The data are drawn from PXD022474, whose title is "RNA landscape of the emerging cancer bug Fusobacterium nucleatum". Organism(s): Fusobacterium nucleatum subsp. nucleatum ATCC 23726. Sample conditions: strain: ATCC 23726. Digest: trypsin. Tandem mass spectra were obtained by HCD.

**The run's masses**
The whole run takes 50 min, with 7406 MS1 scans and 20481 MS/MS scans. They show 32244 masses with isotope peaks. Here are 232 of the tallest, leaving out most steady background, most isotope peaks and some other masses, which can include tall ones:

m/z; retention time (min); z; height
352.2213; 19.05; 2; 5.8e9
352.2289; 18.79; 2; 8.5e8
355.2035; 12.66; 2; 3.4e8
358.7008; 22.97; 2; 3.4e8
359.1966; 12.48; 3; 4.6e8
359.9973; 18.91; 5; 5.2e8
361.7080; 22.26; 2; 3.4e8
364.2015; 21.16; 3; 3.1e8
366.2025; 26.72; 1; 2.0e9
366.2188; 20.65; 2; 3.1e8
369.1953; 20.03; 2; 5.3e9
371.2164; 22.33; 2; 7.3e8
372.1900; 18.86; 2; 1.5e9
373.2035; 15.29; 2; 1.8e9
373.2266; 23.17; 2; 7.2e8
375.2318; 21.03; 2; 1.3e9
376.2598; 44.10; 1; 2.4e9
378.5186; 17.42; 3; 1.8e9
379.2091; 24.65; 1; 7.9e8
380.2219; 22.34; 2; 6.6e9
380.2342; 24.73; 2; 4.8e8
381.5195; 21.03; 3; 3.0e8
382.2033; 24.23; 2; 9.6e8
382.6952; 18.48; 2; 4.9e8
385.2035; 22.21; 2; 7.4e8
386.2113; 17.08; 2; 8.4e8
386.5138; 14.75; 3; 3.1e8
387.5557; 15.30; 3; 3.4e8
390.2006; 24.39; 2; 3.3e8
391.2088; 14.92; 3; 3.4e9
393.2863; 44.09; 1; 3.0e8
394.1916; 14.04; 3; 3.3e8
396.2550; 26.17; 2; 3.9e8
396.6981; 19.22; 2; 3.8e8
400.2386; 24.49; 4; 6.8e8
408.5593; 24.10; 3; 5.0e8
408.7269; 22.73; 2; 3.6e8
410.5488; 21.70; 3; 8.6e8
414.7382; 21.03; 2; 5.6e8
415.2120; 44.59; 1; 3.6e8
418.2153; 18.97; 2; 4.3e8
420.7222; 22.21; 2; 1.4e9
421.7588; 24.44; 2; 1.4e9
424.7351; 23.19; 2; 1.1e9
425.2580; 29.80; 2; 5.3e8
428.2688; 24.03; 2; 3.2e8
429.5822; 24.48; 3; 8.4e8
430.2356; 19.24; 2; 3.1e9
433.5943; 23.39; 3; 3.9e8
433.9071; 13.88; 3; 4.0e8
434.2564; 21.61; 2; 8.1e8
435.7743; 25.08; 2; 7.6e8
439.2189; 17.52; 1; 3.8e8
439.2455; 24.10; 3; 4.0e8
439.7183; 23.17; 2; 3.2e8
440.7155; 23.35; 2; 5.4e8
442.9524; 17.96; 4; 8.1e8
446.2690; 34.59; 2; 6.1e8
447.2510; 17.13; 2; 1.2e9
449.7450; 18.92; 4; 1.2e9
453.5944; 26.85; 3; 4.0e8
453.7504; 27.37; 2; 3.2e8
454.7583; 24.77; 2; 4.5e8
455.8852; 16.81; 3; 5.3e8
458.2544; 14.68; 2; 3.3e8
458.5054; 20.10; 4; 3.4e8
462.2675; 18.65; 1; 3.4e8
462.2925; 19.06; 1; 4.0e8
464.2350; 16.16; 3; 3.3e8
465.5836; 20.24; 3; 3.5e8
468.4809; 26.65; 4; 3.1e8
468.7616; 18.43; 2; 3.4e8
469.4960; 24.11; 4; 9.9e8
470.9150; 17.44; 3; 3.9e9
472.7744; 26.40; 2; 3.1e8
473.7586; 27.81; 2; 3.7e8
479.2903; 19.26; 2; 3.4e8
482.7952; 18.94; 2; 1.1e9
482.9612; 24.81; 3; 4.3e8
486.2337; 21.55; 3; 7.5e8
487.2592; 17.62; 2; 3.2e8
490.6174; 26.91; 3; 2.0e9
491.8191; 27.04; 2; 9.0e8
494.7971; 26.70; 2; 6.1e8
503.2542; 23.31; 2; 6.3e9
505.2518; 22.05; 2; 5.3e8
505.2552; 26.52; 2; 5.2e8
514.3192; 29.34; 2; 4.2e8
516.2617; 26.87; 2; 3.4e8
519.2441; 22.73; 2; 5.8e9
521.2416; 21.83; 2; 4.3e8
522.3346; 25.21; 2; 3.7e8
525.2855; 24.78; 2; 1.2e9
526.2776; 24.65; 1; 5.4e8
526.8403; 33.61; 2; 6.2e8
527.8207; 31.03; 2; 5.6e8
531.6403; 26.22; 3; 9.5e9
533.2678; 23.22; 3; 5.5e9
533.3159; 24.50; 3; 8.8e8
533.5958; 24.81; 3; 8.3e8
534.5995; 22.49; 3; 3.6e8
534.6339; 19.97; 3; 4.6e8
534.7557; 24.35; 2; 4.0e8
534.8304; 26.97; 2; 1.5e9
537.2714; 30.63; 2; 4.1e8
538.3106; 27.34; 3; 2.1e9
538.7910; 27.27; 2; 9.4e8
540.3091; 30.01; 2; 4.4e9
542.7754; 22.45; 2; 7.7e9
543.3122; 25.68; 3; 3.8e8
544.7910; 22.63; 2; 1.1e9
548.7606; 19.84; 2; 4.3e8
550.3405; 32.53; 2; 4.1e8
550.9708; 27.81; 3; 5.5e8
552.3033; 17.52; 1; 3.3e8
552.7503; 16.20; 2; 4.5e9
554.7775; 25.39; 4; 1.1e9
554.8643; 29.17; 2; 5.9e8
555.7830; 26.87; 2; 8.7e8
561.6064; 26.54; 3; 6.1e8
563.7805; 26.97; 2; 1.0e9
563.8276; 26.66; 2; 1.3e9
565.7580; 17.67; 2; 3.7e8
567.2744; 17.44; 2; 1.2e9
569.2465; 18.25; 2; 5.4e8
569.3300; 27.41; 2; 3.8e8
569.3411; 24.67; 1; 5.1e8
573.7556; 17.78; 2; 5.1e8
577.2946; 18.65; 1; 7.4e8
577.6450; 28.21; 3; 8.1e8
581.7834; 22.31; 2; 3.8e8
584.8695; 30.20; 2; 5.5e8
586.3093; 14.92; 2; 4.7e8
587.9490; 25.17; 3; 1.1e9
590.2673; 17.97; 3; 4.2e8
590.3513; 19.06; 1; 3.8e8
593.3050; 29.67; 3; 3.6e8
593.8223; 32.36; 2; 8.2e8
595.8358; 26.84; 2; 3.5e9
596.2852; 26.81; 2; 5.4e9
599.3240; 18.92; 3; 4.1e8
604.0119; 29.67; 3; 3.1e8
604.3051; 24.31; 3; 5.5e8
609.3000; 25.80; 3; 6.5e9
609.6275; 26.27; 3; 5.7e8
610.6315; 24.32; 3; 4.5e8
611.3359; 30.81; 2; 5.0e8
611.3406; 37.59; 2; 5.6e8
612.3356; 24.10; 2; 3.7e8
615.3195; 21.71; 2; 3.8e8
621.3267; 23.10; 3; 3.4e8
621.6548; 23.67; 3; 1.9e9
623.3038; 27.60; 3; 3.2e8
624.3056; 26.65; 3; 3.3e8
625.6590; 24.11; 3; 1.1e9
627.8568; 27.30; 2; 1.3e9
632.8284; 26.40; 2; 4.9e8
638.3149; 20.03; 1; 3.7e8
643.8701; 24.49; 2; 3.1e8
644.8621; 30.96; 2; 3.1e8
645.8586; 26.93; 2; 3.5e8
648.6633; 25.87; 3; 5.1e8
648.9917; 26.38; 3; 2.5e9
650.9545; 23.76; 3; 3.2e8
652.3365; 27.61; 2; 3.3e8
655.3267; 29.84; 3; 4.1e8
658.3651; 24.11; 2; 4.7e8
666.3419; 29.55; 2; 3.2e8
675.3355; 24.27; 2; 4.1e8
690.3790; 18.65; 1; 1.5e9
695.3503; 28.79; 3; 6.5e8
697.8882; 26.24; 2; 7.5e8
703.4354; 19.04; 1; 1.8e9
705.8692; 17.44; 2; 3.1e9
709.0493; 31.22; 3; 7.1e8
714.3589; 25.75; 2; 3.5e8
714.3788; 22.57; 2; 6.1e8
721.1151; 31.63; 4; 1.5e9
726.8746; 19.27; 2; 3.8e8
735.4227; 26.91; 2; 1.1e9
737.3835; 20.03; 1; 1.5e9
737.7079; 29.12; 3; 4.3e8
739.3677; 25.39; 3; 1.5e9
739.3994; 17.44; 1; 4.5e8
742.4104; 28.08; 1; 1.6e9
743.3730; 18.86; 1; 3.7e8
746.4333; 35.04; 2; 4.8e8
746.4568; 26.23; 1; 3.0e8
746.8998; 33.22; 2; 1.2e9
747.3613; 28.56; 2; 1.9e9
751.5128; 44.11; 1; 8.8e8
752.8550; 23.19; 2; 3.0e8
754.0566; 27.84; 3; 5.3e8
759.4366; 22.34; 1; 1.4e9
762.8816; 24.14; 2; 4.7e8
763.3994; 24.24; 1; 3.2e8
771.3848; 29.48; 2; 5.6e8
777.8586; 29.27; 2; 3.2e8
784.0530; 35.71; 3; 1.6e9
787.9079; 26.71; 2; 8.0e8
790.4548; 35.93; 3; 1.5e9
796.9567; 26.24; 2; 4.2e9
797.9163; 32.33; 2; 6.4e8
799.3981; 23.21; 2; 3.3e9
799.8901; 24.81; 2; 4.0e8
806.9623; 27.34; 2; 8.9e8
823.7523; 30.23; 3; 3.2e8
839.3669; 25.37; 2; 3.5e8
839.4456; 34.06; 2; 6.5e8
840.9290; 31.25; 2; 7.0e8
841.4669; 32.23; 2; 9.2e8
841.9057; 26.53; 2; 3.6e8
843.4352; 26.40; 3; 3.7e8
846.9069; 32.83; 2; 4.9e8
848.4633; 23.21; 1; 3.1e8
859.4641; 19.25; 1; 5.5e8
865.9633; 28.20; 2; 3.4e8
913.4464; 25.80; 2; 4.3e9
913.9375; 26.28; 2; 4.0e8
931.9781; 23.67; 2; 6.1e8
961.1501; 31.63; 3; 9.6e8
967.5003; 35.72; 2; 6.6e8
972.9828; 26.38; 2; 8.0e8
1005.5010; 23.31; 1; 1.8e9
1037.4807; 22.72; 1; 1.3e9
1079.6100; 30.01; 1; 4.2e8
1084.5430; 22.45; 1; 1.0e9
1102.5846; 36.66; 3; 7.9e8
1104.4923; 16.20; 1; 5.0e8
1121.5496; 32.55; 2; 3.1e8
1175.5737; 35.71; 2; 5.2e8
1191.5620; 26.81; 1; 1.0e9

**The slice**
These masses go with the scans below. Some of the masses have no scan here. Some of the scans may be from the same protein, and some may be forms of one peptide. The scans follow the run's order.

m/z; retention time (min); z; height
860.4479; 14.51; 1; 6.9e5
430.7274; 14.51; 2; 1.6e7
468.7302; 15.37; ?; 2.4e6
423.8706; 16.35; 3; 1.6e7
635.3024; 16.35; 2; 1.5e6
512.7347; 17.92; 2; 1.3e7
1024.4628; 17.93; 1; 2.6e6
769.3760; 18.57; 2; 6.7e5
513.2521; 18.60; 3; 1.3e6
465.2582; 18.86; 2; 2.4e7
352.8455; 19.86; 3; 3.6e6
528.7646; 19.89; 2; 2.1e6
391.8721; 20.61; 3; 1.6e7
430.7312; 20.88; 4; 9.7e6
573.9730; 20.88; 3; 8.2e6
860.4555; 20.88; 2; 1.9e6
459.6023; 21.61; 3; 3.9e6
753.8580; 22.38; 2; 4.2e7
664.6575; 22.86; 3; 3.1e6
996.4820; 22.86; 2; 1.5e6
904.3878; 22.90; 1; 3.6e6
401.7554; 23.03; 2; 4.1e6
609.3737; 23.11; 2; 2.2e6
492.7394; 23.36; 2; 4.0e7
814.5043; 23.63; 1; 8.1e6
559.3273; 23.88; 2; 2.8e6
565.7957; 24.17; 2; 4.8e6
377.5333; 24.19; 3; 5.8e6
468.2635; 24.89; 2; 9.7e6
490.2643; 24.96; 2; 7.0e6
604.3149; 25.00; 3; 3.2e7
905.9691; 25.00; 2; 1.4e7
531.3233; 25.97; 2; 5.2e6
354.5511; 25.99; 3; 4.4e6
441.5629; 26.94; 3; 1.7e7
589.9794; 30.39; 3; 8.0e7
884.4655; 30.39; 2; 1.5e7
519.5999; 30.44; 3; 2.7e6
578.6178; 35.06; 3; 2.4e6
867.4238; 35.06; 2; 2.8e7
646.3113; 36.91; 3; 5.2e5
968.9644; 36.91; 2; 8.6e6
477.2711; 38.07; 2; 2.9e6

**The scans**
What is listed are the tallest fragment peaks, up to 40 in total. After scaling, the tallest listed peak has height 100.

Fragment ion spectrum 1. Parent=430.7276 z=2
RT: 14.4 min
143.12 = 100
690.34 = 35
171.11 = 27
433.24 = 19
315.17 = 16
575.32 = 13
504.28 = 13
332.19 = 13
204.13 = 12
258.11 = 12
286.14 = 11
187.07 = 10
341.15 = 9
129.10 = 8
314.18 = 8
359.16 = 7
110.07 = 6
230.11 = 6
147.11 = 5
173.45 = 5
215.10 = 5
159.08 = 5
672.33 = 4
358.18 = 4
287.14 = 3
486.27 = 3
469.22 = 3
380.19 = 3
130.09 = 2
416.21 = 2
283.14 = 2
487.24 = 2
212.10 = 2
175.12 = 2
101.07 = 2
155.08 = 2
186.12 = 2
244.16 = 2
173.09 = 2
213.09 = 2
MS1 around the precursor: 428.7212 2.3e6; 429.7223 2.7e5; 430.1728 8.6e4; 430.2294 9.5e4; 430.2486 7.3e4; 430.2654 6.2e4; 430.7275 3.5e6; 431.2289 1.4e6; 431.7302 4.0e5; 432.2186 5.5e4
Marked peaks: 101.07 [imm Q], 129.10 [y(1)-H2O], 130.09 [y(1)-NH3], 143.12 [a(2)], 147.11 [y(1)], 155.08 [int AT-H2O], 159.08 [int DA-CO], 171.11 [b(2)], 173.09 [int AT], 186.12 [y(2)-H2O], 187.07 [int DA], 204.13 [y(2)], 212.10 [int TQ-H2O], 215.10 [int VD], 230.11 [int TQ], 258.11 [int DAA], 286.14 [b(3)], 314.18 [y(3)-H2O], 315.17 [y(3)-NH3], 332.19 [y(3)], 359.16 [int DAAT], 433.24 [y(4)], 486.27 [y(5)-H2O], 504.28 [y(5)], 575.32 [y(6)], 672.33 [y(7)-H2O], 690.34 [y(7)]
Likeliest peptide: AVDAATQGK
Assignment confidence: 99%

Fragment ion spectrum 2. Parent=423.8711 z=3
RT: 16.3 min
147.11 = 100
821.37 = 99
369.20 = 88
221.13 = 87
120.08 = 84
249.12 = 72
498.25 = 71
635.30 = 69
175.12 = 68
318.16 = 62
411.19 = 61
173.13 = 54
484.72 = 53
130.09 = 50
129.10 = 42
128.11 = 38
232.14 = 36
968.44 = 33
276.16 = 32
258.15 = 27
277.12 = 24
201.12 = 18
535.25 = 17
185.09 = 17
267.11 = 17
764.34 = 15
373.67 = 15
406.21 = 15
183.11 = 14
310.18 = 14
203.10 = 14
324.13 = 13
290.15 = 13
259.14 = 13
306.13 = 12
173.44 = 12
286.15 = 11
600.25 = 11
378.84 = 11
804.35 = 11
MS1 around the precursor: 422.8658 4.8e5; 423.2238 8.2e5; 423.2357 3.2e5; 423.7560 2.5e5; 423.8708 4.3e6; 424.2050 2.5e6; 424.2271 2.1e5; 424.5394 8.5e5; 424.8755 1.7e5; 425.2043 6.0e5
Marked peaks: 120.08 [imm F], 173.13 [a(2)], 175.12 [y(1)], 183.11 [b(2)-H2O], 185.09 [int TT-H2O], 201.12 [b(2)], 203.10 [int TT], 221.13 [int TF-CO], 232.14 [y(2)], 249.12 [int TF], 267.11 [int EH], 318.16 [y(5)^2], 324.13 [int GEH], 369.20 [y(3)], 373.67 [y(6)-H2O^2], 411.19 [y(7)^2], 484.72 [y(8)^2], 498.25 [y(4)], 535.25 [y(9)^2], 635.30 [b(6)], 764.34 [y(6)], 804.35 [y(7)-NH3], 821.37 [y(7)], 968.44 [y(8)]
Likeliest peptide: VTTFGEHEHGR
Assignment confidence: 99%

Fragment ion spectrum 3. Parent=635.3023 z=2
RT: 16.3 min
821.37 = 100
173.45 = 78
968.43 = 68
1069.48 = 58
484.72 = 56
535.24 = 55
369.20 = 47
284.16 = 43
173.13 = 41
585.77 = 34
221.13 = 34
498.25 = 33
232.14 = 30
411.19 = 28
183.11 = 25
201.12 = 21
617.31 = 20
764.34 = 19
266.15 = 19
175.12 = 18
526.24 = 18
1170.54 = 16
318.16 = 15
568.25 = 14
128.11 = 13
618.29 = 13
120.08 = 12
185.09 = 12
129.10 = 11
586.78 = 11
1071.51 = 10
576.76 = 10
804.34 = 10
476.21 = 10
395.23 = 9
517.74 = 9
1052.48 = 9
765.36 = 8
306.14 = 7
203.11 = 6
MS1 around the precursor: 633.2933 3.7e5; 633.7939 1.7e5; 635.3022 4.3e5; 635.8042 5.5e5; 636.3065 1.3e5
Same neutral mass as scan 2, at another charge and at about the same time. The peaks in common include that scan's y(4), y(5)^2, y(6), y(7), y(7)^2, y(8), y(8)^2 and y(9)^2.
Marked peaks: 120.08 [imm F], 173.13 [a(2)], 175.12 [y(1)], 183.11 [b(2)-H2O], 201.12 [b(2)], 232.14 [y(2)], 284.16 [b(3)-H2O], 318.16 [y(5)^2], 369.20 [y(3)], 411.19 [y(7)^2], 476.21 [y(8)-NH3^2], 484.72 [y(8)^2], 498.25 [y(4)], 526.24 [y(9)-H2O^2], 535.24 [y(9)^2], 576.76 [y(10)-H2O^2], 585.77 [y(10)^2], 764.34 [y(6)], 804.34 [y(7)-NH3], 821.37 [y(7)], 968.43 [y(8)], 1069.48 [y(9)], 1170.54 [y(10)]
Likeliest peptide: VTTFGEHEHGR
Assignment confidence: 99%

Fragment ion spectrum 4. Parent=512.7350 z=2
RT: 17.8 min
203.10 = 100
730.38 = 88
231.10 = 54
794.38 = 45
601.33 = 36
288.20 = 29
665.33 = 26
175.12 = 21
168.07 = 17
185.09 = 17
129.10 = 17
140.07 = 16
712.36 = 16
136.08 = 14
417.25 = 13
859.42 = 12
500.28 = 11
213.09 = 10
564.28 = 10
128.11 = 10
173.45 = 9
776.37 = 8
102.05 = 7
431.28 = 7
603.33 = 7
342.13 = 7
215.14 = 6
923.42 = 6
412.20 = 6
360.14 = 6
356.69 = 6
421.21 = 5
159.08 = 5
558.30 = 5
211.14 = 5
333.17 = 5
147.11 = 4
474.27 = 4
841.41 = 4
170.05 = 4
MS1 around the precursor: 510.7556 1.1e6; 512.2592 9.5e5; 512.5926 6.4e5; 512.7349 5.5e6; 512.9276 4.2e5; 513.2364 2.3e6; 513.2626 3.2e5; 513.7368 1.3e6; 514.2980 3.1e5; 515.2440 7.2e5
Marked peaks: 102.05 [imm E], 175.12 [y(1)], 203.10 [a(2)], 213.09 [b(2)-H2O], 231.10 [b(2)], 288.20 [y(2)], 333.17 [y(5)^2], 342.13 [b(3)-H2O], 360.14 [b(3)], 417.25 [y(3)], 500.28 [y(4)-CH4SO], 564.28 [y(4)], 601.33 [y(5)-CH4SO], 665.33 [y(5)], 730.38 [y(6)-CH4SO], 776.37 [y(6)-H2O], 794.38 [y(6)], 859.42 [y(7)-CH4SO], 923.42 [y(7)]
Likeliest peptide: TEETM[Oxidation]EIR
Assignment confidence: 99%

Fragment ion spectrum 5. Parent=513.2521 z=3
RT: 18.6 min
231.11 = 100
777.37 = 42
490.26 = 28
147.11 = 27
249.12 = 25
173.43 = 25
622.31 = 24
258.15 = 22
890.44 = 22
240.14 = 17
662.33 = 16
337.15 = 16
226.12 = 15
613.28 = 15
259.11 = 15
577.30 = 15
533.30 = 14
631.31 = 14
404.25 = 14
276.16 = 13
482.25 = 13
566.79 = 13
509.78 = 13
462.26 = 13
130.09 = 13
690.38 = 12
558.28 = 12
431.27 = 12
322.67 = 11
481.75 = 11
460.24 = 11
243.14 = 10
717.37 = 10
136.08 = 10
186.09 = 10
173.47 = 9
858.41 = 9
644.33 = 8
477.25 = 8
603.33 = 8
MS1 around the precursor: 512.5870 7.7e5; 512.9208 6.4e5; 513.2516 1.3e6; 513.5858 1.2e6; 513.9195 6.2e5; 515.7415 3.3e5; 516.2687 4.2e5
Marked peaks: 130.09 [y(1)-NH3], 147.11 [y(1)], 243.14 [int NK], 249.12 [a(2)], 258.15 [y(2)-H2O], 259.11 [b(2)-H2O], 276.16 [y(2)], 322.67 [y(5)-H2O^2], 404.25 [y(3)], 509.78 [y(8)^2], 533.30 [y(4)], 558.28 [y(9)-NH3^2], 566.79 [y(9)^2], 622.31 [y(10)-H2O^2], 631.31 [y(10)^2], 644.33 [y(5)-H2O], 662.33 [y(5)], 777.37 [y(6)], 858.41 [b(7)-H2O], 890.44 [y(7)]
Likeliest peptide: EFENKLDEEKEK
Assignment confidence: 99%

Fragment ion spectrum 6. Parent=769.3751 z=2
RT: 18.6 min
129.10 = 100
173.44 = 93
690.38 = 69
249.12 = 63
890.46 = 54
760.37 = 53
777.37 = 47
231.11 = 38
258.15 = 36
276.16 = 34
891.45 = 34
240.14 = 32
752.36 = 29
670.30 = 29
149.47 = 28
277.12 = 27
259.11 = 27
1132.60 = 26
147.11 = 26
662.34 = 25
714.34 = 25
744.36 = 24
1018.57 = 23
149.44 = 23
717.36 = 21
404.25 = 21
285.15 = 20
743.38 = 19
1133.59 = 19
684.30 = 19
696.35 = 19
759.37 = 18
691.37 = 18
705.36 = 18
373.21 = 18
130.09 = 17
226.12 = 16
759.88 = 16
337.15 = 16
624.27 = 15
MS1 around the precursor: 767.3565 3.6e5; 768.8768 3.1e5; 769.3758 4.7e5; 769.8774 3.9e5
Same neutral mass as scan 5, at another charge and at about the same time. The peaks in common include that scan's y(1), y(2), y(3), y(5), y(6) and y(7).
Marked peaks: 129.10 [y(1)-H2O], 130.09 [y(1)-NH3], 147.11 [y(1)], 249.12 [a(2)], 258.15 [y(2)-H2O], 259.11 [b(2)-H2O], 276.16 [y(2)], 277.12 [b(2)], 404.25 [y(3)], 662.34 [y(5)], 696.35 [y(11)-NH3^2], 743.38 [b(6)-H2O], 744.36 [b(6)-NH3], 759.37 [y(6)-H2O], 760.37 [prec-H2O^2], 777.37 [y(6)], 890.46 [y(7)], 1132.60 [y(9)]
Likeliest peptide: EFENKLDEEKEK
Assignment confidence: 99%

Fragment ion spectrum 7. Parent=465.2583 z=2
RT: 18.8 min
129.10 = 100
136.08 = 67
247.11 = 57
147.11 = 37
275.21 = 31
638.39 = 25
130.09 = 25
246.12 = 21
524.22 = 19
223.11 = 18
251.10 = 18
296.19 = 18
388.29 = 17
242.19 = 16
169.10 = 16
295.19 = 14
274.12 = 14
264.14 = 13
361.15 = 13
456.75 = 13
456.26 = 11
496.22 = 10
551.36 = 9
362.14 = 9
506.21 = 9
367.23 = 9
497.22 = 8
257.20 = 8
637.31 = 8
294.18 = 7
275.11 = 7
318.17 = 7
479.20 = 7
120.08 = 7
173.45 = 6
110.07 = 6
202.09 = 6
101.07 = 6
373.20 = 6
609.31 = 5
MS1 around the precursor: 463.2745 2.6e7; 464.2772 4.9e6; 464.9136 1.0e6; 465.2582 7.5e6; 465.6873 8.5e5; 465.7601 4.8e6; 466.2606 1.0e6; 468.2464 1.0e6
Marked peaks: 101.07 [a(1)], 129.10 [y(1)-H2O], 130.09 [y(1)-NH3], 136.08 [imm Y], 147.11 [y(1)], 223.11 [int YS-CO], 242.19 [int LK], 251.10 [int YS], 257.20 [y(2)-H2O], 264.14 [a(2)], 274.12 [b(2)-H2O], 275.11 [b(2)-NH3], 275.21 [y(2)], 361.15 [b(3)-H2O], 362.14 [b(3)-NH3], 388.29 [y(3)], 456.26 [prec-H2O^2], 456.75 [prec-NH3^2], 524.22 [b(4)-H2O], 551.36 [y(4)], 637.31 [b(5)-H2O], 638.39 [y(5)]
Likeliest peptide: QYSYLKK
Assignment confidence: 99%

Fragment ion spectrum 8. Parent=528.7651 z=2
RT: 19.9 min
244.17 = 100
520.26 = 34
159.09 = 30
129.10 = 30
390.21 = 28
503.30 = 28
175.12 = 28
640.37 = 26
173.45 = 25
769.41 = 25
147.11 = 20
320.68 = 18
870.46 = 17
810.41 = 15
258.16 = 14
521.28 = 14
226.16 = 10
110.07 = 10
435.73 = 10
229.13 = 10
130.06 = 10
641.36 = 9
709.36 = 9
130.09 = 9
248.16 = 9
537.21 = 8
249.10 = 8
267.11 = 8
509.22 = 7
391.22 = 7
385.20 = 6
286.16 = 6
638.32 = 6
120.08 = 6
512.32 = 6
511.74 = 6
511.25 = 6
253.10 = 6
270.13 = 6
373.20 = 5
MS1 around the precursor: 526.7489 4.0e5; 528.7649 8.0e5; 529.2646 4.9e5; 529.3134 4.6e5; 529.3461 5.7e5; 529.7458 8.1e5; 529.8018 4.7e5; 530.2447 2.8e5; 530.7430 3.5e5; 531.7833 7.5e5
Marked peaks: 110.07 [imm H], 159.09 [imm W], 175.12 [y(1)], 270.13 [b(2)-H2O], 320.68 [y(5)^2], 385.20 [y(6)^2], 390.21 [y(3)], 435.73 [y(7)^2], 503.30 [y(4)], 520.26 [prec-NH3^2], 640.37 [y(5)], 769.41 [y(6)], 870.46 [y(7)]
Likeliest peptide: WTEHITNR
Assignment confidence: 99%

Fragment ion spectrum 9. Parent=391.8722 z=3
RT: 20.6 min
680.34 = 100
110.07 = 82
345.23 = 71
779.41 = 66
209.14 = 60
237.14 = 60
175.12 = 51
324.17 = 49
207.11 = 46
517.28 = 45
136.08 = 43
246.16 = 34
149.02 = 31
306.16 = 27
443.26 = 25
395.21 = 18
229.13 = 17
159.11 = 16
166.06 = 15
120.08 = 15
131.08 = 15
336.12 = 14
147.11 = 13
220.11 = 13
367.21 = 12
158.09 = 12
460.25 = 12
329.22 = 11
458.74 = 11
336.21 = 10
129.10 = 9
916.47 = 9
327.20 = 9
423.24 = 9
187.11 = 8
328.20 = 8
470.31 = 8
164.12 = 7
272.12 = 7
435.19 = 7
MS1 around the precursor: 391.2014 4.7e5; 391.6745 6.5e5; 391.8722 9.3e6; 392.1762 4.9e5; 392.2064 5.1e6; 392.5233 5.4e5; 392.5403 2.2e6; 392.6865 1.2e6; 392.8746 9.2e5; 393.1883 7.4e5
Marked peaks: 110.07 [imm H], 131.08 [a(2)], 136.08 [imm Y], 158.09 [y(1)-NH3], 159.11 [int SV-CO], 175.12 [y(1)], 187.11 [int SV], 209.14 [int VH-CO], 229.13 [y(2)-NH3], 237.14 [int VH], 246.16 [y(2)], 272.12 [int GDV], 306.16 [int SVH-H2O], 324.17 [int SVH], 328.20 [y(3)-NH3], 336.12 [int YGD], 336.21 [int VHV], 345.23 [y(3)], 367.21 [a(4)], 395.21 [b(4)], 423.24 [int SVHV], 435.19 [int VYGD], 458.74 [y(8)^2], 460.25 [y(4)], 517.28 [y(5)], 680.34 [y(6)], 779.41 [y(7)], 916.47 [y(8)]
Likeliest peptide: ASVHVYGDVAR
Assignment confidence: 99%

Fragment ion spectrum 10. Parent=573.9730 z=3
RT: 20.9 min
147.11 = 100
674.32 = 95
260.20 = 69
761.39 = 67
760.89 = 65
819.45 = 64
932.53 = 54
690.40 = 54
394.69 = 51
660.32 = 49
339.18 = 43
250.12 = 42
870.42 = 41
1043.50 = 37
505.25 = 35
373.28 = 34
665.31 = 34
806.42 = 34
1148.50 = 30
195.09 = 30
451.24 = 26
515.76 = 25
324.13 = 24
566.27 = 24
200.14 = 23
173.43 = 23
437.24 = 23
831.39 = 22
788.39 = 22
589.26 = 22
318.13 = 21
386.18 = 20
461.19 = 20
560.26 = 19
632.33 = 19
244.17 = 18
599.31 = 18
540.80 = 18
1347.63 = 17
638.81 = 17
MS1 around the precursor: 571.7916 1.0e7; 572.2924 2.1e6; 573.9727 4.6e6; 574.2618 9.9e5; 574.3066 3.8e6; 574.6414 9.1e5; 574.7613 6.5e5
Marked peaks: 147.11 [y(1)], 195.09 [int GH], 200.14 [b(2)], 260.20 [y(2)], 318.13 [int TTD], 324.13 [int GHE], 373.28 [y(3)], 386.18 [b(7)-NH3^2], 394.69 [b(7)^2], 451.24 [b(8)^2], 461.19 [int GHEH], 505.25 [b(5)-H2O], 515.76 [b(9)^2], 632.33 [a(6)], 660.32 [b(6)], 665.31 [b(12)-H2O^2], 674.32 [b(12)^2], 690.40 [y(6)], 760.89 [y(13)^2], 761.39 [y(13)^2 iso1], 788.39 [b(7)], 819.45 [y(7)], 932.53 [y(8)], 1347.63 [b(12)]
Likeliest peptide: AKGHEHQLETTDILK
Assignment confidence: 99%

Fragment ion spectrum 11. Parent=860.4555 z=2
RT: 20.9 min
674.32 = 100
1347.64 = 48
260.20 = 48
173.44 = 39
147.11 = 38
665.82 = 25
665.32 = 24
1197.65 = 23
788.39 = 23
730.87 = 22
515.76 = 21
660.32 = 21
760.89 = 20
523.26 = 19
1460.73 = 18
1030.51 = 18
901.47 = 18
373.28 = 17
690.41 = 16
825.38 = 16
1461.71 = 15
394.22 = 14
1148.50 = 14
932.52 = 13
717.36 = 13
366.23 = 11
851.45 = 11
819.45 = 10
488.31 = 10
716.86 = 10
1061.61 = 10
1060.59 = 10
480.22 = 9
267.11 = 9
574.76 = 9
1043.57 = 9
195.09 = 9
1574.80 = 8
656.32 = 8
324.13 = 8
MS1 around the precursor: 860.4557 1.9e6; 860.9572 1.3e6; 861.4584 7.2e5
Same neutral mass as scan 10, in a different charge state and at about the same time. The peaks in common include that scan's b(12), b(12)^2, y(1), y(2), y(3), y(6), y(7) and y(13)^2.
Marked peaks: 147.11 [y(1)], 195.09 [int GH], 260.20 [y(2)], 267.11 [int HE], 324.13 [int GHE], 366.23 [a(4)], 373.28 [y(3)], 394.22 [b(4)], 488.31 [y(4)], 515.76 [b(9)^2], 523.26 [b(5)], 660.32 [b(6)], 665.32 [b(12)-H2O^2], 665.82 [b(12)-H2O^2 iso1], 674.32 [b(12)^2], 690.41 [y(6)], 730.87 [b(13)^2], 760.89 [y(13)^2], 788.39 [b(7)], 819.45 [y(7)], 851.45 [prec-H2O^2], 901.47 [b(8)], 1030.51 [b(9)], 1043.57 [y(9)-NH3], 1060.59 [y(9)], 1197.65 [y(10)], 1347.64 [b(12)], 1460.73 [b(13)]
Likeliest peptide: AKGHEHQLETTDILK
Assignment confidence: 99%

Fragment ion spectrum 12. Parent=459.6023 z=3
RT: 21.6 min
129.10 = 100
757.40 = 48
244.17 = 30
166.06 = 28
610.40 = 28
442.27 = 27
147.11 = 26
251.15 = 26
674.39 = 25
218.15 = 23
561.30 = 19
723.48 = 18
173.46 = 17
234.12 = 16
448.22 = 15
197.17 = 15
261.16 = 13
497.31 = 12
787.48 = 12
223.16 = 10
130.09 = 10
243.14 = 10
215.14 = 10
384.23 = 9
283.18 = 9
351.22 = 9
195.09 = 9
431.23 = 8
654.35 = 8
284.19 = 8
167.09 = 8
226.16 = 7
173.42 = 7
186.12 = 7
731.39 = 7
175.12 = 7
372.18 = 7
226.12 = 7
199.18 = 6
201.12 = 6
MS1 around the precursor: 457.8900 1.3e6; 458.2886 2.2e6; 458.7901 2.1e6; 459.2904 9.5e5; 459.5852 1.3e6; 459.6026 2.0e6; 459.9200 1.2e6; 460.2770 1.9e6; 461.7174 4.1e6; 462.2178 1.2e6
Marked peaks: 129.10 [y(1)-H2O], 130.09 [y(1)-NH3], 147.11 [y(1)], 223.16 [a(2)], 251.15 [b(2)], 261.16 [y(2)], 731.39 [y(6)]
Likeliest peptide: IHPGKIEEIVNK
Assignment confidence: 90%

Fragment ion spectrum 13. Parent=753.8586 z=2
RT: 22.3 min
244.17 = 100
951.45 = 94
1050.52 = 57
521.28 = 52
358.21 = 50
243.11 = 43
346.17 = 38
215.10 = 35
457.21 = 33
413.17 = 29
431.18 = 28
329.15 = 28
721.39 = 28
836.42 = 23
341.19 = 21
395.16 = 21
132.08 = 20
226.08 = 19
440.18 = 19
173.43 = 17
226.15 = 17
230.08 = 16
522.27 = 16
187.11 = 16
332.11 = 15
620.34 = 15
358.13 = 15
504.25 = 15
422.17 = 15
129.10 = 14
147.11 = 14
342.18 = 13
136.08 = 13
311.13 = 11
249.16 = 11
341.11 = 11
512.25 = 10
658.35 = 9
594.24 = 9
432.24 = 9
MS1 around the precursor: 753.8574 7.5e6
Marked peaks: 129.10 [y(1)-H2O], 136.08 [imm Y], 147.11 [y(1)], 187.11 [a(2)], 215.10 [b(2)], 226.15 [y(2)-H2O], 230.08 [int DN], 243.11 [int NQ], 244.17 [y(2)], 311.13 [b(3)-H2O], 329.15 [b(3)], 332.11 [int DDT], 341.19 [y(3)-NH3], 358.21 [y(3)], 431.18 [int VDDT], 440.18 [b(4)-NH3], 457.21 [b(4)], 504.25 [y(4)-NH3], 521.28 [y(4)], 620.34 [y(5)], 721.39 [y(6)], 836.42 [y(7)], 951.45 [y(8)], 1050.52 [y(9)]
Likeliest peptide: VDNQVDDTVYNPK
Assignment confidence: 99%

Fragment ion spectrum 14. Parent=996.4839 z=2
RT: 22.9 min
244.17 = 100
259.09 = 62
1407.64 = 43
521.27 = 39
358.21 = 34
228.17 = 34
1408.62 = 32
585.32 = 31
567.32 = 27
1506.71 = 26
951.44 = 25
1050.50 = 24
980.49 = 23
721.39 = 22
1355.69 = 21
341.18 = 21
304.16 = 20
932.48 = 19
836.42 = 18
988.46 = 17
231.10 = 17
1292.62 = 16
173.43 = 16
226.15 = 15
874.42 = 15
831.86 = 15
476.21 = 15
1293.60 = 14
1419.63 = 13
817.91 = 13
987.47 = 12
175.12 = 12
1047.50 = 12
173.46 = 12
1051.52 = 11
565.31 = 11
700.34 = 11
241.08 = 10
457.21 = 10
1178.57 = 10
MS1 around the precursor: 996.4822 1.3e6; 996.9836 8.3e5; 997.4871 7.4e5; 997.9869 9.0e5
Relative to scan 13, this peptide measures about 485.25 Da heavier. Recurring here: scan 13's y(2), y(3), y(4), y(6), y(7), y(8) and y(9).
Marked peaks: 226.15 [y(2)-H2O], 228.17 [int VK], 231.10 [a(2)], 241.08 [b(2)-H2O], 244.17 [y(2)], 259.09 [b(2)], 341.18 [y(3)-NH3], 358.21 [y(3)], 521.27 [y(4)], 567.32 [b(5)-H2O], 585.32 [b(5)], 721.39 [y(6)], 817.91 [y(14)^2], 836.42 [y(7)], 951.44 [y(8)], 987.47 [prec-H2O^2], 1050.50 [y(9)], 1178.57 [y(10)], 1292.62 [y(11)], 1407.64 [y(12)], 1506.71 [y(13)]
Likeliest peptide: EEVKVDNQVDDTVYNPK
Assignment confidence: 99%

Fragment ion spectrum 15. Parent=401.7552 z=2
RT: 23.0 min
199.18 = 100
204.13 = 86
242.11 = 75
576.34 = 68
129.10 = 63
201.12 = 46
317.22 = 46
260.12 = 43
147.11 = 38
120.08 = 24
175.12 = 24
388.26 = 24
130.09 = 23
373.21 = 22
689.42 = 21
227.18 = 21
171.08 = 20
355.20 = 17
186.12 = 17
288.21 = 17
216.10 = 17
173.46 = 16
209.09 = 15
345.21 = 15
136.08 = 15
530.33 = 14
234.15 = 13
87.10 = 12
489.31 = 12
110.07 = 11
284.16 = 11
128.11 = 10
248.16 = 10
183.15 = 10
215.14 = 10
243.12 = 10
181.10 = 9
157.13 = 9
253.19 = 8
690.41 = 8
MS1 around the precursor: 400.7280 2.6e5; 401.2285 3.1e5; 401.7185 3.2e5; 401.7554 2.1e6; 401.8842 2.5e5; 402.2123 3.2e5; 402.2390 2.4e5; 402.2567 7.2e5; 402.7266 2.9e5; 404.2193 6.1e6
Marked peaks: 129.10 [y(1)-H2O], 130.09 [y(1)-NH3], 147.11 [y(1)], 186.12 [y(2)-H2O], 199.18 [a(2)], 201.12 [int LS], 204.13 [y(2)], 227.18 [b(2)], 242.11 [int STA-H2O], 260.12 [int STA], 317.22 [y(3)], 345.21 [y(7)^2], 373.21 [int LSTA], 388.26 [y(4)], 489.31 [y(5)], 576.34 [y(6)], 689.42 [y(7)]
Likeliest peptide: ILSTAIGK
Assignment confidence: 99%

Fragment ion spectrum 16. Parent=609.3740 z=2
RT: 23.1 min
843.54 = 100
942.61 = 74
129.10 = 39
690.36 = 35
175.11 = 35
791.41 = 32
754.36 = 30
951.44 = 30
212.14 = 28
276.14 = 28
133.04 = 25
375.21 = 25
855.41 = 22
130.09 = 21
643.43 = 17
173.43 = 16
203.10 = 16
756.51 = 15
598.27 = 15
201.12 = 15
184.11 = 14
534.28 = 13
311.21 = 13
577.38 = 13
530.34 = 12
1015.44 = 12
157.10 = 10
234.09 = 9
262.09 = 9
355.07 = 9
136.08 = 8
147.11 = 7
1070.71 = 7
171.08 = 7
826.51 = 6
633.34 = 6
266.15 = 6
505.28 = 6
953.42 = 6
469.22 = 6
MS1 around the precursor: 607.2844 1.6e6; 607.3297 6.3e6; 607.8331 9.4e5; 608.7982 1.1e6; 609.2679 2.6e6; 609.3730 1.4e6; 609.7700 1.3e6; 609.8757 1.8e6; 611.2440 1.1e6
Marked peaks: 212.14 [b(2)-CH4SO], 276.14 [b(2)], 311.21 [b(3)-CH4SO], 375.21 [b(3)], 530.34 [y(4)], 577.38 [prec-CH4SO^2], 643.43 [y(5)], 756.51 [y(6)], 826.51 [y(7)-NH3], 843.54 [y(7)], 942.61 [y(8)], 1070.71 [y(9)]
Likeliest peptide: M[Oxidation]KVSLLNLKR
Assignment confidence: 99%

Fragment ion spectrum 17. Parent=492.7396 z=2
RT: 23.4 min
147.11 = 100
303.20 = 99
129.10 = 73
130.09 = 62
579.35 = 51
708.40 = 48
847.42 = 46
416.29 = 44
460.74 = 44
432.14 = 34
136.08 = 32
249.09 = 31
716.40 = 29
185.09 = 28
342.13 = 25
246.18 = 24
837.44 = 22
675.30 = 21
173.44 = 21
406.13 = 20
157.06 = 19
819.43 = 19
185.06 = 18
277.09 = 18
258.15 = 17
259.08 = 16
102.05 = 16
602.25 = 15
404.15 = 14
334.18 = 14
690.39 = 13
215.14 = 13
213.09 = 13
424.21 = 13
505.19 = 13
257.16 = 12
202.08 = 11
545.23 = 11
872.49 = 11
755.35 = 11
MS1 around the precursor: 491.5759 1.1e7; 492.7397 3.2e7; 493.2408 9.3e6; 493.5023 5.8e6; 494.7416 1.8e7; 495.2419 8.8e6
Marked peaks: 102.05 [imm E], 129.10 [y(1)-H2O], 130.09 [y(1)-NH3], 136.08 [imm Y], 147.11 [y(1)], 213.09 [b(2)-CH4SO], 246.18 [y(2)], 249.09 [a(2)], 277.09 [b(2)], 303.20 [y(3)], 334.18 [int YLG], 342.13 [b(3)-CH4SO], 406.13 [b(3)], 416.29 [y(4)], 460.74 [prec-CH4SO^2], 505.19 [b(4)-CH4SO], 579.35 [y(5)], 675.30 [b(6)-CH4SO], 690.39 [y(6)-H2O], 708.40 [y(6)], 819.43 [y(7)-H2O], 837.44 [y(7)]
Likeliest peptide: M[Oxidation]EEYLGVK
Assignment confidence: 99%

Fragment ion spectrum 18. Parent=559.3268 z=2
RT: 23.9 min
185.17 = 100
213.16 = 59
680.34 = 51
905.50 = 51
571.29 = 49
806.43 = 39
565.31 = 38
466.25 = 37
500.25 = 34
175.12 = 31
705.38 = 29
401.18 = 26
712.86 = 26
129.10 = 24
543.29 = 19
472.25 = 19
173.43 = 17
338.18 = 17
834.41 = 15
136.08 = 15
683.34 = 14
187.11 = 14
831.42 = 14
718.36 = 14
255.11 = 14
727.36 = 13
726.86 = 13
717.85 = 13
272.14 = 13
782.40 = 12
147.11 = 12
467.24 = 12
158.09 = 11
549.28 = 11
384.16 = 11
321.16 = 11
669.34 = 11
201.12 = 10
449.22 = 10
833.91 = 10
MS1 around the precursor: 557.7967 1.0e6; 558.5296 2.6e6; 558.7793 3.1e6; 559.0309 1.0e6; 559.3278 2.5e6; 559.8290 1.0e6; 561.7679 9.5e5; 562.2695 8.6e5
Marked peaks: 129.10 [y(1)-H2O], 147.11 [y(1)], 185.17 [a(2)], 213.16 [b(2)], 705.38 [y(7)], 806.43 [y(8)], 905.50 [y(9)]
Likeliest peptide: VIVTSTADAIK
Assignment confidence: 90%

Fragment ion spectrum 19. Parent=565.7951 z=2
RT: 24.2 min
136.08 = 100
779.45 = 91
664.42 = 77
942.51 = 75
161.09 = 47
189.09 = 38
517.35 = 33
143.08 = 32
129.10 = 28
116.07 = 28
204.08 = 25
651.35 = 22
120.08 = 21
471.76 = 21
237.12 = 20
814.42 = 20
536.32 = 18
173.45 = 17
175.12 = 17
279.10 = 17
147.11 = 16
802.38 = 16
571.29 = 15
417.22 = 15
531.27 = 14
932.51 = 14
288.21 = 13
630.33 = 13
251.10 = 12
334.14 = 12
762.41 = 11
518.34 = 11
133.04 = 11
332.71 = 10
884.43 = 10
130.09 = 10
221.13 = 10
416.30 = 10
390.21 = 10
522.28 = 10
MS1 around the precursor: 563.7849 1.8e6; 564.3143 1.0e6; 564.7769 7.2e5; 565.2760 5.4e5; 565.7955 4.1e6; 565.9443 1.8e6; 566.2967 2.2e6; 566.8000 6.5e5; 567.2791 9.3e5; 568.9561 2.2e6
Marked peaks: 120.08 [imm F], 129.10 [y(1)-H2O], 130.09 [y(1)-NH3], 136.08 [imm Y], 147.11 [y(1)], 161.09 [a(2)], 189.09 [b(2)], 251.10 [int YD-CO], 279.10 [int YD], 332.71 [y(5)^2], 334.14 [b(3)-H2O], 416.30 [y(3)], 471.76 [y(7)^2], 517.35 [y(4)], 522.28 [y(8)^2], 664.42 [y(5)], 762.41 [y(6)-NH3], 779.45 [y(6)], 942.51 [y(7)]
Likeliest peptide: STYDFTLRK
Assignment confidence: 99%

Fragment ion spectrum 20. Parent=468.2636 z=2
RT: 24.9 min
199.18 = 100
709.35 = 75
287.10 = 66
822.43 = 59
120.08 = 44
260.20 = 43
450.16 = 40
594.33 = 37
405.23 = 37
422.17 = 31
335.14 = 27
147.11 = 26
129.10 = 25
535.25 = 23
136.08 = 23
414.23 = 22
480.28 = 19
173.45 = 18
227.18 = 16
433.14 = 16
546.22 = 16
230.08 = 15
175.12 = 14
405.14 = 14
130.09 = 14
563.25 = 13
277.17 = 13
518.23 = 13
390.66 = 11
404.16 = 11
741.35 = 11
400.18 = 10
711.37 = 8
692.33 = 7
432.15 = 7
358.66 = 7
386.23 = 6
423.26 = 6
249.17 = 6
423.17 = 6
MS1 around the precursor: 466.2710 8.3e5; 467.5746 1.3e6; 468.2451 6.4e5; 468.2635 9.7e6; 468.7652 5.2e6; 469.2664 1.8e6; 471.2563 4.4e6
Marked peaks: 129.10 [y(1)-H2O], 130.09 [y(1)-NH3], 136.08 [imm Y], 147.11 [y(1)], 199.18 [a(2)], 227.18 [b(2)], 230.08 [int DN], 260.20 [y(2)], 287.10 [int DNG], 335.14 [int NGY], 400.18 [int LDNG], 423.26 [y(3)], 450.16 [int DNGY], 480.28 [y(4)], 594.33 [y(5)], 692.33 [y(6)-NH3], 709.35 [y(6)], 822.43 [y(7)]
Likeliest peptide: ILDNGYIK
Assignment confidence: 99%

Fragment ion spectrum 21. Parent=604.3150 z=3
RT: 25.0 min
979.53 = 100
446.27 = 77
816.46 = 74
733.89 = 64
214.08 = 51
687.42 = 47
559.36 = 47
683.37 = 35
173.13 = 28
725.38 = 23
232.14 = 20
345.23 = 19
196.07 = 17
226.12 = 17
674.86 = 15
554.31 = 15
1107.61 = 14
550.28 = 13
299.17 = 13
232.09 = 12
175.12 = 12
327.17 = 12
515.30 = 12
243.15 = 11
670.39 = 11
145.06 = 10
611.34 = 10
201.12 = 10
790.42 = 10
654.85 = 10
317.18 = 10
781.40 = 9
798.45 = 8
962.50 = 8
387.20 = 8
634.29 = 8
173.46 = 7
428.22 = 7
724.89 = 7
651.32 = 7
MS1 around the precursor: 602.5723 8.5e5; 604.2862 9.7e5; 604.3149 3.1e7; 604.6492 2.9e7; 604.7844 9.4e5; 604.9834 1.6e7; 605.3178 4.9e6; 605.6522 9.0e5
Marked peaks: 145.06 [b(2)], 173.13 [int SL-CO], 175.12 [y(1)], 201.12 [int SL], 214.08 [b(3)-H2O], 232.09 [b(3)], 232.14 [y(2)], 243.15 [int NK], 327.17 [b(4)-H2O], 345.23 [y(3)], 387.20 [int GSNK], 428.22 [b(5)-H2O], 446.27 [y(4)], 554.31 [y(9)^2], 559.36 [y(5)], 611.34 [y(10)^2], 654.85 [y(11)^2], 670.39 [y(6)-NH3], 674.86 [y(12)-NH3^2], 683.37 [y(12)^2], 687.42 [y(6)], 724.89 [y(13)-H2O^2], 725.38 [y(13)-NH3^2], 733.89 [y(13)^2], 781.40 [b(15)-H2O^2], 790.42 [b(15)^2], 798.45 [y(7)-H2O], 816.46 [y(7)], 962.50 [y(8)-NH3], 979.53 [y(8)], 1107.61 [y(9)]
Likeliest peptide: GSSLTGSNKYEQITLGR
Assignment confidence: 99%

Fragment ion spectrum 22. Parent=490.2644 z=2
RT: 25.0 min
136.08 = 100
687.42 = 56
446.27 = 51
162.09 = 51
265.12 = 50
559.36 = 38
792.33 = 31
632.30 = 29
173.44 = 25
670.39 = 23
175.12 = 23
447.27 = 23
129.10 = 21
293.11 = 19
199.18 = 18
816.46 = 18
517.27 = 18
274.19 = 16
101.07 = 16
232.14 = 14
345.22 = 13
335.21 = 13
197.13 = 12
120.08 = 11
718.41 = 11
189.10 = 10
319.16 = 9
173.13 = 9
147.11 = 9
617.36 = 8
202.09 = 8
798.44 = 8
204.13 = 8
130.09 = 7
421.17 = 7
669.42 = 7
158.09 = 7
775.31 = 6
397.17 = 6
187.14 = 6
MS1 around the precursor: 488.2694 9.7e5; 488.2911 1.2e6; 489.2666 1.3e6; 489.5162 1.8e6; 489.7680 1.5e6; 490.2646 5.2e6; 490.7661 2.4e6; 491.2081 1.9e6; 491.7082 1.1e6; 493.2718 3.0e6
Compared with scan 21, this peptide measures about 831.41 Da lighter. Shared peaks include scan 21's y(1), y(2), y(3), y(4), y(5), y(6) and y(7).
Marked peaks: 101.07 [imm Q], 136.08 [imm Y], 158.09 [y(1)-NH3], 175.12 [y(1)], 232.14 [y(2)], 265.12 [a(2)], 293.11 [b(2)], 335.21 [y(6)-H2O^2], 345.22 [y(3)], 421.17 [b(3)], 446.27 [y(4)], 559.36 [y(5)], 670.39 [y(6)-NH3], 687.42 [y(6)], 798.44 [y(7)-H2O], 816.46 [y(7)]
Likeliest peptide: YEQITLGR
Assignment confidence: 99%

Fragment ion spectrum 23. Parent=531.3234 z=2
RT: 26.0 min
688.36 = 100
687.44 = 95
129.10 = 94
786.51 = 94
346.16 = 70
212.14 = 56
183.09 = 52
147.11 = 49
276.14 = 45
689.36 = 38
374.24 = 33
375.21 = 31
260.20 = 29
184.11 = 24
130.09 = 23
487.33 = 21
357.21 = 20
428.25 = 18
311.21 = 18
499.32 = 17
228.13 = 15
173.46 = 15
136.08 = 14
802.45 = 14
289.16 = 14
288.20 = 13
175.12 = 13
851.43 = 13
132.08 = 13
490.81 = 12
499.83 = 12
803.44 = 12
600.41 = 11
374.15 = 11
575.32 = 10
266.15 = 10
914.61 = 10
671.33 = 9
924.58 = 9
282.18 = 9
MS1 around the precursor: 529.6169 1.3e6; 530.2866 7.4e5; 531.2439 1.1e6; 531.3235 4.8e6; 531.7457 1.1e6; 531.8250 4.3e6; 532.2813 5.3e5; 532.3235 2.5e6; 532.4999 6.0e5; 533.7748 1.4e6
Relative to scan 16, the neutral mass is about 156.10 Da lighter. The peaks in common include scan 16's b(2) and b(3). Moved by the same mass: scan 16's y(4) to 374.24 (y(3) here), y(5) to 487.33 (y(4) here), y(6) to 600.41 (y(5) here), y(7) to 687.44 (y(6) here), y(8) to 786.51 (y(7) here).
Marked peaks: 129.10 [y(1)-H2O], 130.09 [y(1)-NH3], 147.11 [y(1)], 212.14 [b(2)-CH4SO], 228.13 [int LN], 260.20 [y(2)], 276.14 [b(2)], 311.21 [b(3)-CH4SO], 357.21 [y(3)-NH3], 374.24 [y(3)], 375.21 [b(3)], 428.25 [int SLLN], 487.33 [y(4)], 575.32 [b(5)], 600.41 [y(5)], 687.44 [y(6)], 786.51 [y(7)], 802.45 [b(7)], 914.61 [y(8)]
Likeliest peptide: M[Oxidation]KVSLLNLK
Assignment confidence: 99%

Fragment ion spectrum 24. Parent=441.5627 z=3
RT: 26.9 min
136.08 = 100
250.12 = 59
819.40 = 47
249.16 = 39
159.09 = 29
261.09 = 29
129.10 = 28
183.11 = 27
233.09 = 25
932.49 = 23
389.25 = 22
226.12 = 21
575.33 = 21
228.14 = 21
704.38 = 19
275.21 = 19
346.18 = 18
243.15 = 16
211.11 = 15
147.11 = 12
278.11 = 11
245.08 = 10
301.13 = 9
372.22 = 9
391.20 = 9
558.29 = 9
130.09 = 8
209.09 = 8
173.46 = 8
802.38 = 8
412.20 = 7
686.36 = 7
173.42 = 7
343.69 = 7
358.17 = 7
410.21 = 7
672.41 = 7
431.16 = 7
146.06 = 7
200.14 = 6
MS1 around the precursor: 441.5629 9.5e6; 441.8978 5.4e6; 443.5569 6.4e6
Marked peaks: 129.10 [y(1)-H2O], 130.09 [y(1)-NH3], 136.08 [imm Y], 147.11 [y(1)], 159.09 [imm W], 200.14 [a(2)], 211.11 [b(2)-NH3], 228.14 [b(2)], 243.15 [int NK], 245.08 [int DE], 250.12 [int NY-CO], 275.21 [y(2)], 278.11 [int NY], 301.13 [int WN], 343.69 [y(5)-H2O^2], 358.17 [int LDE], 372.22 [y(3)-NH3], 389.25 [y(3)], 391.20 [b(3)], 575.33 [y(4)], 686.36 [y(5)-H2O], 704.38 [y(5)], 802.38 [y(6)-NH3], 819.40 [y(6)], 932.49 [y(7)]
Likeliest peptide: LNYLDEWNKK
Assignment confidence: 99%

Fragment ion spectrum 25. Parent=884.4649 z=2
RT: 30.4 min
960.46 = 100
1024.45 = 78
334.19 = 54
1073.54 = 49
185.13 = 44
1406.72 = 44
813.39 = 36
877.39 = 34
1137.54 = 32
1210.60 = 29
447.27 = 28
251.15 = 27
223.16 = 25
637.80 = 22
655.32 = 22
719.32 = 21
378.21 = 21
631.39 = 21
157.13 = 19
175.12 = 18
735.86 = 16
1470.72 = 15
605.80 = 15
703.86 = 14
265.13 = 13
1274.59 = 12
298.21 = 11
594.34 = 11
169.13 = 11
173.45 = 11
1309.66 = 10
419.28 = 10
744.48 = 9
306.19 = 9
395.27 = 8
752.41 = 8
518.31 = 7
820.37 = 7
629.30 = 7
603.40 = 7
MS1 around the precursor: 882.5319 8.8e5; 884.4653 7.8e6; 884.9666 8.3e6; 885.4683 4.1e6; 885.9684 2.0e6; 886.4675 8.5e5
Marked peaks: 157.13 [a(2)], 175.12 [y(1)], 185.13 [b(2)], 298.21 [b(3)], 334.19 [int PVH], 395.27 [b(4)], 447.27 [int IPVH], 594.34 [int PVHIF], 603.40 [a(6)], 605.80 [y(11)-CH4SO^2], 631.39 [b(6)], 637.80 [y(11)^2], 655.32 [y(6)-CH4SO], 703.86 [y(13)-CH4SO^2], 719.32 [y(6)], 735.86 [y(13)^2], 744.48 [b(7)], 813.39 [y(8)-CH4SO], 820.37 [y(7)], 877.39 [y(8)], 960.46 [y(9)-CH4SO], 1024.45 [y(9)], 1073.54 [y(10)-CH4SO], 1137.54 [y(10)], 1210.60 [y(11)-CH4SO], 1274.59 [y(11)], 1406.72 [y(13)-CH4SO], 1470.72 [y(13)]
Likeliest peptide: AIIPVHIFGTPANM[Oxidation]DR
Assignment confidence: 99%

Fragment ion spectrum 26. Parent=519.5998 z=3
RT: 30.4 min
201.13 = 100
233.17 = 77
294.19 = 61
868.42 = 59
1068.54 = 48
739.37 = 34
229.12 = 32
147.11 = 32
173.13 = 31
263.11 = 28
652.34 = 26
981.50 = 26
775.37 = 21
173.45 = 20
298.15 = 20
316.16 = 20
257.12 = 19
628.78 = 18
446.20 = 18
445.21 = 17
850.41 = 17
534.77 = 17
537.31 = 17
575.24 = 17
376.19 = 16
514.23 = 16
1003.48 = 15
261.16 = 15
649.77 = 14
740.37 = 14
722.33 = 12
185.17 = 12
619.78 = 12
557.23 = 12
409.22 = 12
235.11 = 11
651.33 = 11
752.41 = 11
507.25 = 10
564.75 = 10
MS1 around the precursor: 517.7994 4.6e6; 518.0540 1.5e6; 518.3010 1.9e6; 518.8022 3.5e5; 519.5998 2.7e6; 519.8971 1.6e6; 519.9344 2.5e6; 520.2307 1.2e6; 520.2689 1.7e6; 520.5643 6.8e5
Marked peaks: 147.11 [y(1)], 173.13 [int LS-CO], 201.13 [int LS], 229.12 [int DL], 233.17 [a(2)], 235.11 [int FD-CO], 261.16 [b(2)], 263.11 [int FD], 294.19 [y(2)], 298.15 [int DLS-H2O], 316.16 [int DLS], 376.19 [b(3)], 409.22 [y(3)], 534.77 [y(9)^2], 537.31 [y(4)], 652.34 [y(5)], 739.37 [y(6)], 850.41 [y(7)-H2O], 868.42 [y(7)], 981.50 [y(8)], 1068.54 [y(9)]
Likeliest peptide: LFDLSIESDKDFK
Assignment confidence: 99%

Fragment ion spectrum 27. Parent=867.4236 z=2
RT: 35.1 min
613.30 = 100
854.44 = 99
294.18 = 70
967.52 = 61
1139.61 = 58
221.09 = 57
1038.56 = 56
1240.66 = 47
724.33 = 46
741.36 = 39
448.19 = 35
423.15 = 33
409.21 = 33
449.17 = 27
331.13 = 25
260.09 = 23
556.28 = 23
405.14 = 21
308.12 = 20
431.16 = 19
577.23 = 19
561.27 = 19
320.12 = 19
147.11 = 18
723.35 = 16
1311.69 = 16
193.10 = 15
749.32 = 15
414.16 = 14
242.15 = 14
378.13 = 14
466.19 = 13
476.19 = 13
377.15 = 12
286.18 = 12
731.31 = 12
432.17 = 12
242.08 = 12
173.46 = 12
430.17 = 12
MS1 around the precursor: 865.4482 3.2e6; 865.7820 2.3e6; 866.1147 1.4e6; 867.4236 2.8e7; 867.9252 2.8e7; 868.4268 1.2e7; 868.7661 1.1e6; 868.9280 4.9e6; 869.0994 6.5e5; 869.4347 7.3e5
Marked peaks: 147.11 [y(1)], 193.10 [a(2)], 221.09 [b(2)], 242.08 [int GSD-H2O], 242.15 [int LQ], 260.09 [int GSD], 286.18 [int TAI], 294.18 [y(2)], 308.12 [b(3)], 320.12 [int GFD], 331.13 [int GSDA], 405.14 [b(4)-H2O], 409.21 [y(3)], 423.15 [b(4)], 448.19 [int QGFD], 556.28 [y(4)], 577.23 [b(6)-H2O], 613.30 [y(5)], 723.35 [y(6)-H2O], 724.33 [y(6)-NH3], 741.36 [y(6)], 749.32 [b(8)-H2O], 854.44 [y(7)], 967.52 [y(8)], 1038.56 [y(9)], 1139.61 [y(10)], 1240.66 [y(11)], 1311.69 [y(12)]
Likeliest peptide: YGSDATTAILQGFDFK
Assignment confidence: 99%

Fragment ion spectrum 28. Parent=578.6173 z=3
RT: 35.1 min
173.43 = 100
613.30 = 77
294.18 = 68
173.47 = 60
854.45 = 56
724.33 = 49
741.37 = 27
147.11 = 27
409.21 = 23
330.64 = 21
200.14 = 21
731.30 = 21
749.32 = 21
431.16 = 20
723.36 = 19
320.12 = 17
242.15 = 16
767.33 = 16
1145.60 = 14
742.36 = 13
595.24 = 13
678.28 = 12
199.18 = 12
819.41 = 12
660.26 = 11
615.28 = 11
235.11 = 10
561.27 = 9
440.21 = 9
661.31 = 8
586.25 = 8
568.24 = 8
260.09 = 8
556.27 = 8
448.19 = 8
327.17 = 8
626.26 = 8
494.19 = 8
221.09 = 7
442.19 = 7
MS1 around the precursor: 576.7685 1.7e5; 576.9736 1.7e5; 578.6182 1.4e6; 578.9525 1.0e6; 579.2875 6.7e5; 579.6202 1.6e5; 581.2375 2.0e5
Same neutral mass as scan 27, in a different charge state and at about the same time. Shared peaks include that scan's b(2), y(1), y(2), y(3), y(4), y(5), y(6) and y(7).
Marked peaks: 147.11 [y(1)], 221.09 [b(2)], 260.09 [int GSD], 294.18 [y(2)], 320.12 [int GFD], 409.21 [y(3)], 494.19 [b(5)], 556.27 [y(4)], 595.24 [b(6)], 613.30 [y(5)], 678.28 [b(7)-H2O], 723.36 [y(6)-H2O], 724.33 [y(6)-NH3], 741.37 [y(6)], 749.32 [b(8)-H2O], 767.33 [b(8)], 854.45 [y(7)]
Likeliest peptide: YGSDATTAILQGFDFK
Assignment confidence: 99%

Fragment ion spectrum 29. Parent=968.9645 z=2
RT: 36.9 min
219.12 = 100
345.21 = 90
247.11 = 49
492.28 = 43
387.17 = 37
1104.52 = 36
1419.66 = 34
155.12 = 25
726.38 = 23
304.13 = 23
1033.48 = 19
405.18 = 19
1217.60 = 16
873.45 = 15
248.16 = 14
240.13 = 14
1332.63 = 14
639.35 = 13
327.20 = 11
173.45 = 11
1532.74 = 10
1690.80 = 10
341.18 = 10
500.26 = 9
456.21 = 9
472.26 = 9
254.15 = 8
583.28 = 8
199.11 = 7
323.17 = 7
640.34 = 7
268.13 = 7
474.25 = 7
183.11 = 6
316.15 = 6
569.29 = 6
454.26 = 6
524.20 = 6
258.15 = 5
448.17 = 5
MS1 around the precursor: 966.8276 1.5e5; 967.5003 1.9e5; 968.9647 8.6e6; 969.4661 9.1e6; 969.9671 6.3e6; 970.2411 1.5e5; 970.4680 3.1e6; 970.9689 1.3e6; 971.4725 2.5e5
Marked peaks: 183.11 [b(2)-CH4SO], 199.11 [int PT], 219.12 [a(2)], 240.13 [b(3)-CH4SO], 247.11 [b(2)], 248.16 [y(2)], 258.15 [int VGT], 304.13 [b(3)], 316.15 [int LSD], 327.20 [y(3)-H2O], 341.18 [b(4)-CH4SO], 345.21 [y(3)], 387.17 [b(4)-H2O], 405.18 [b(4)], 454.26 [b(5)-CH4SO], 492.28 [y(4)], 500.26 [b(5)-H2O], 639.35 [y(5)], 726.38 [y(6)], 873.45 [y(7)], 1033.48 [y(8)], 1104.52 [y(9)], 1217.60 [y(10)], 1332.63 [y(11)], 1419.66 [y(12)], 1532.74 [y(13)], 1690.80 [y(15)]
Likeliest peptide: M[Oxidation]VGTLSDIAC[Carbamidomethyl]FSFFPTK
Assignment confidence: 99%

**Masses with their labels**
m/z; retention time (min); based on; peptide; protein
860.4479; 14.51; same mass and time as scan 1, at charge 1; AVDAATQGK; Outer membrane protein transport protein, Ompp1/FadL/TodX family (D5RA45)
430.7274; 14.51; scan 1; AVDAATQGK; Outer membrane protein transport protein, Ompp1/FadL/TodX family (D5RA45)
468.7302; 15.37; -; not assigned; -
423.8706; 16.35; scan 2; VTTFGEHEHGR; Outer membrane protein transport protein, Ompp1/FadL/TodX family (D5RA45)
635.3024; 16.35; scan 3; VTTFGEHEHGR; Outer membrane protein transport protein, Ompp1/FadL/TodX family (D5RA45)
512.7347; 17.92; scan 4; TEETM[Oxidation]EIR; yhfE
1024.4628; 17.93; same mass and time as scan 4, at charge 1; TEETM[Oxidation]EIR; yhfE
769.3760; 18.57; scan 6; EFENKLDEEKEK; rny
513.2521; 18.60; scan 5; EFENKLDEEKEK; rny
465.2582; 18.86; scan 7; QYSYLKK; degT
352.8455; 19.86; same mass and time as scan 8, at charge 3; WTEHITNR; Heptosyltransferase (D5RB41)
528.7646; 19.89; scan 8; WTEHITNR; Heptosyltransferase (D5RB41)
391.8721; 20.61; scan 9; ASVHVYGDVAR; yhfE
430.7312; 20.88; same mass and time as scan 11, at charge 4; AKGHEHQLETTDILK; Outer membrane protein transport protein, Ompp1/FadL/TodX family (D5RA45)
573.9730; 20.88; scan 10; AKGHEHQLETTDILK; Outer membrane protein transport protein, Ompp1/FadL/TodX family (D5RA45)
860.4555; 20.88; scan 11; AKGHEHQLETTDILK; Outer membrane protein transport protein, Ompp1/FadL/TodX family (D5RA45)
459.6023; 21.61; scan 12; IHPGKIEEIVNK; rny
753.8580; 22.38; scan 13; VDNQVDDTVYNPK; degT
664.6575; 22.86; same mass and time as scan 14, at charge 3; EEVKVDNQVDDTVYNPK; degT
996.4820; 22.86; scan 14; EEVKVDNQVDDTVYNPK; degT
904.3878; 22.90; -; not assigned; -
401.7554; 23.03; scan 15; ILSTAIGK; rny
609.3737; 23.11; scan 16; M[Oxidation]KVSLLNLKR; degT
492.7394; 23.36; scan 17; M[Oxidation]EEYLGVK; degT
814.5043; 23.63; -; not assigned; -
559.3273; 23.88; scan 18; VIVTSTADAIK; fruA
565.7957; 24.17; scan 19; STYDFTLRK; yhfE
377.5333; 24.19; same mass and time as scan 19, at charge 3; STYDFTLRK; yhfE
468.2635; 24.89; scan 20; ILDNGYIK; yhfE
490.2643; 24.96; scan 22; YEQITLGR; Outer membrane protein transport protein, Ompp1/FadL/TodX family (D5RA45)
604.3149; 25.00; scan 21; GSSLTGSNKYEQITLGR; Outer membrane protein transport protein, Ompp1/FadL/TodX family (D5RA45)
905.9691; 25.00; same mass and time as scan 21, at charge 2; GSSLTGSNKYEQITLGR; Outer membrane protein transport protein, Ompp1/FadL/TodX family (D5RA45)
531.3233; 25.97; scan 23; M[Oxidation]KVSLLNLK; degT
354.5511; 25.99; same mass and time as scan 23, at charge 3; M[Oxidation]KVSLLNLK; degT
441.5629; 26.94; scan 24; LNYLDEWNKK; degT
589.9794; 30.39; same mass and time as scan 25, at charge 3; AIIPVHIFGTPANM[Oxidation]DR; degT
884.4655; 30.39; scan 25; AIIPVHIFGTPANM[Oxidation]DR; degT
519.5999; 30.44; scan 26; LFDLSIESDKDFK; Heptosyltransferase (D5RB41)
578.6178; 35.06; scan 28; YGSDATTAILQGFDFK; yhfE
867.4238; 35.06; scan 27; YGSDATTAILQGFDFK; yhfE
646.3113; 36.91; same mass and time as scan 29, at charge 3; M[Oxidation]VGTLSDIAC[Carbamidomethyl]FSFFPTK; degT
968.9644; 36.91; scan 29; M[Oxidation]VGTLSDIAC[Carbamidomethyl]FSFFPTK; degT
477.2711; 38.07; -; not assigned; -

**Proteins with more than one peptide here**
- Scans 1, 2, 3, 10, 11, 21 and 22: 5 peptides of Outer membrane protein transport protein, Ompp1/FadL/TodX family (HMPREF0397_0080, D5RA45). These scans cover residues 142-158, 210-218, 295-309 and 366-376 of its 483 residues.
- Scans 4, 9, 19, 20, 27 and 28: 5 peptides of M42 glutamyl aminopeptidase (yhfE, D5RA41). These scans cover residues 124-134, 139-146, 176-183, 267-275 and 296-311 of its 344 residues.
- Scans 5, 6, 12 and 15: 3 peptides of Ribonuclease Y (rny, Q8RHT2). These scans cover residues 165-176, 181-188 and 267-278 of its 508 residues.
- Scans 7, 13, 14, 16, 17, 23, 24, 25 and 29: 9 peptides of DegT/DnrJ/EryC1/StrS aminotransferase family protein (degT, D5RFH1). These scans cover residues 8-24, 52-59, 134-149, 177-193, 239-255 and 280-289 of its 402 residues.
- Scans 8 and 26: 2 peptides of Heptosyltransferase (HMPREF0397_0426, D5RB41). These scans cover residues 161-181 of its 379 residues.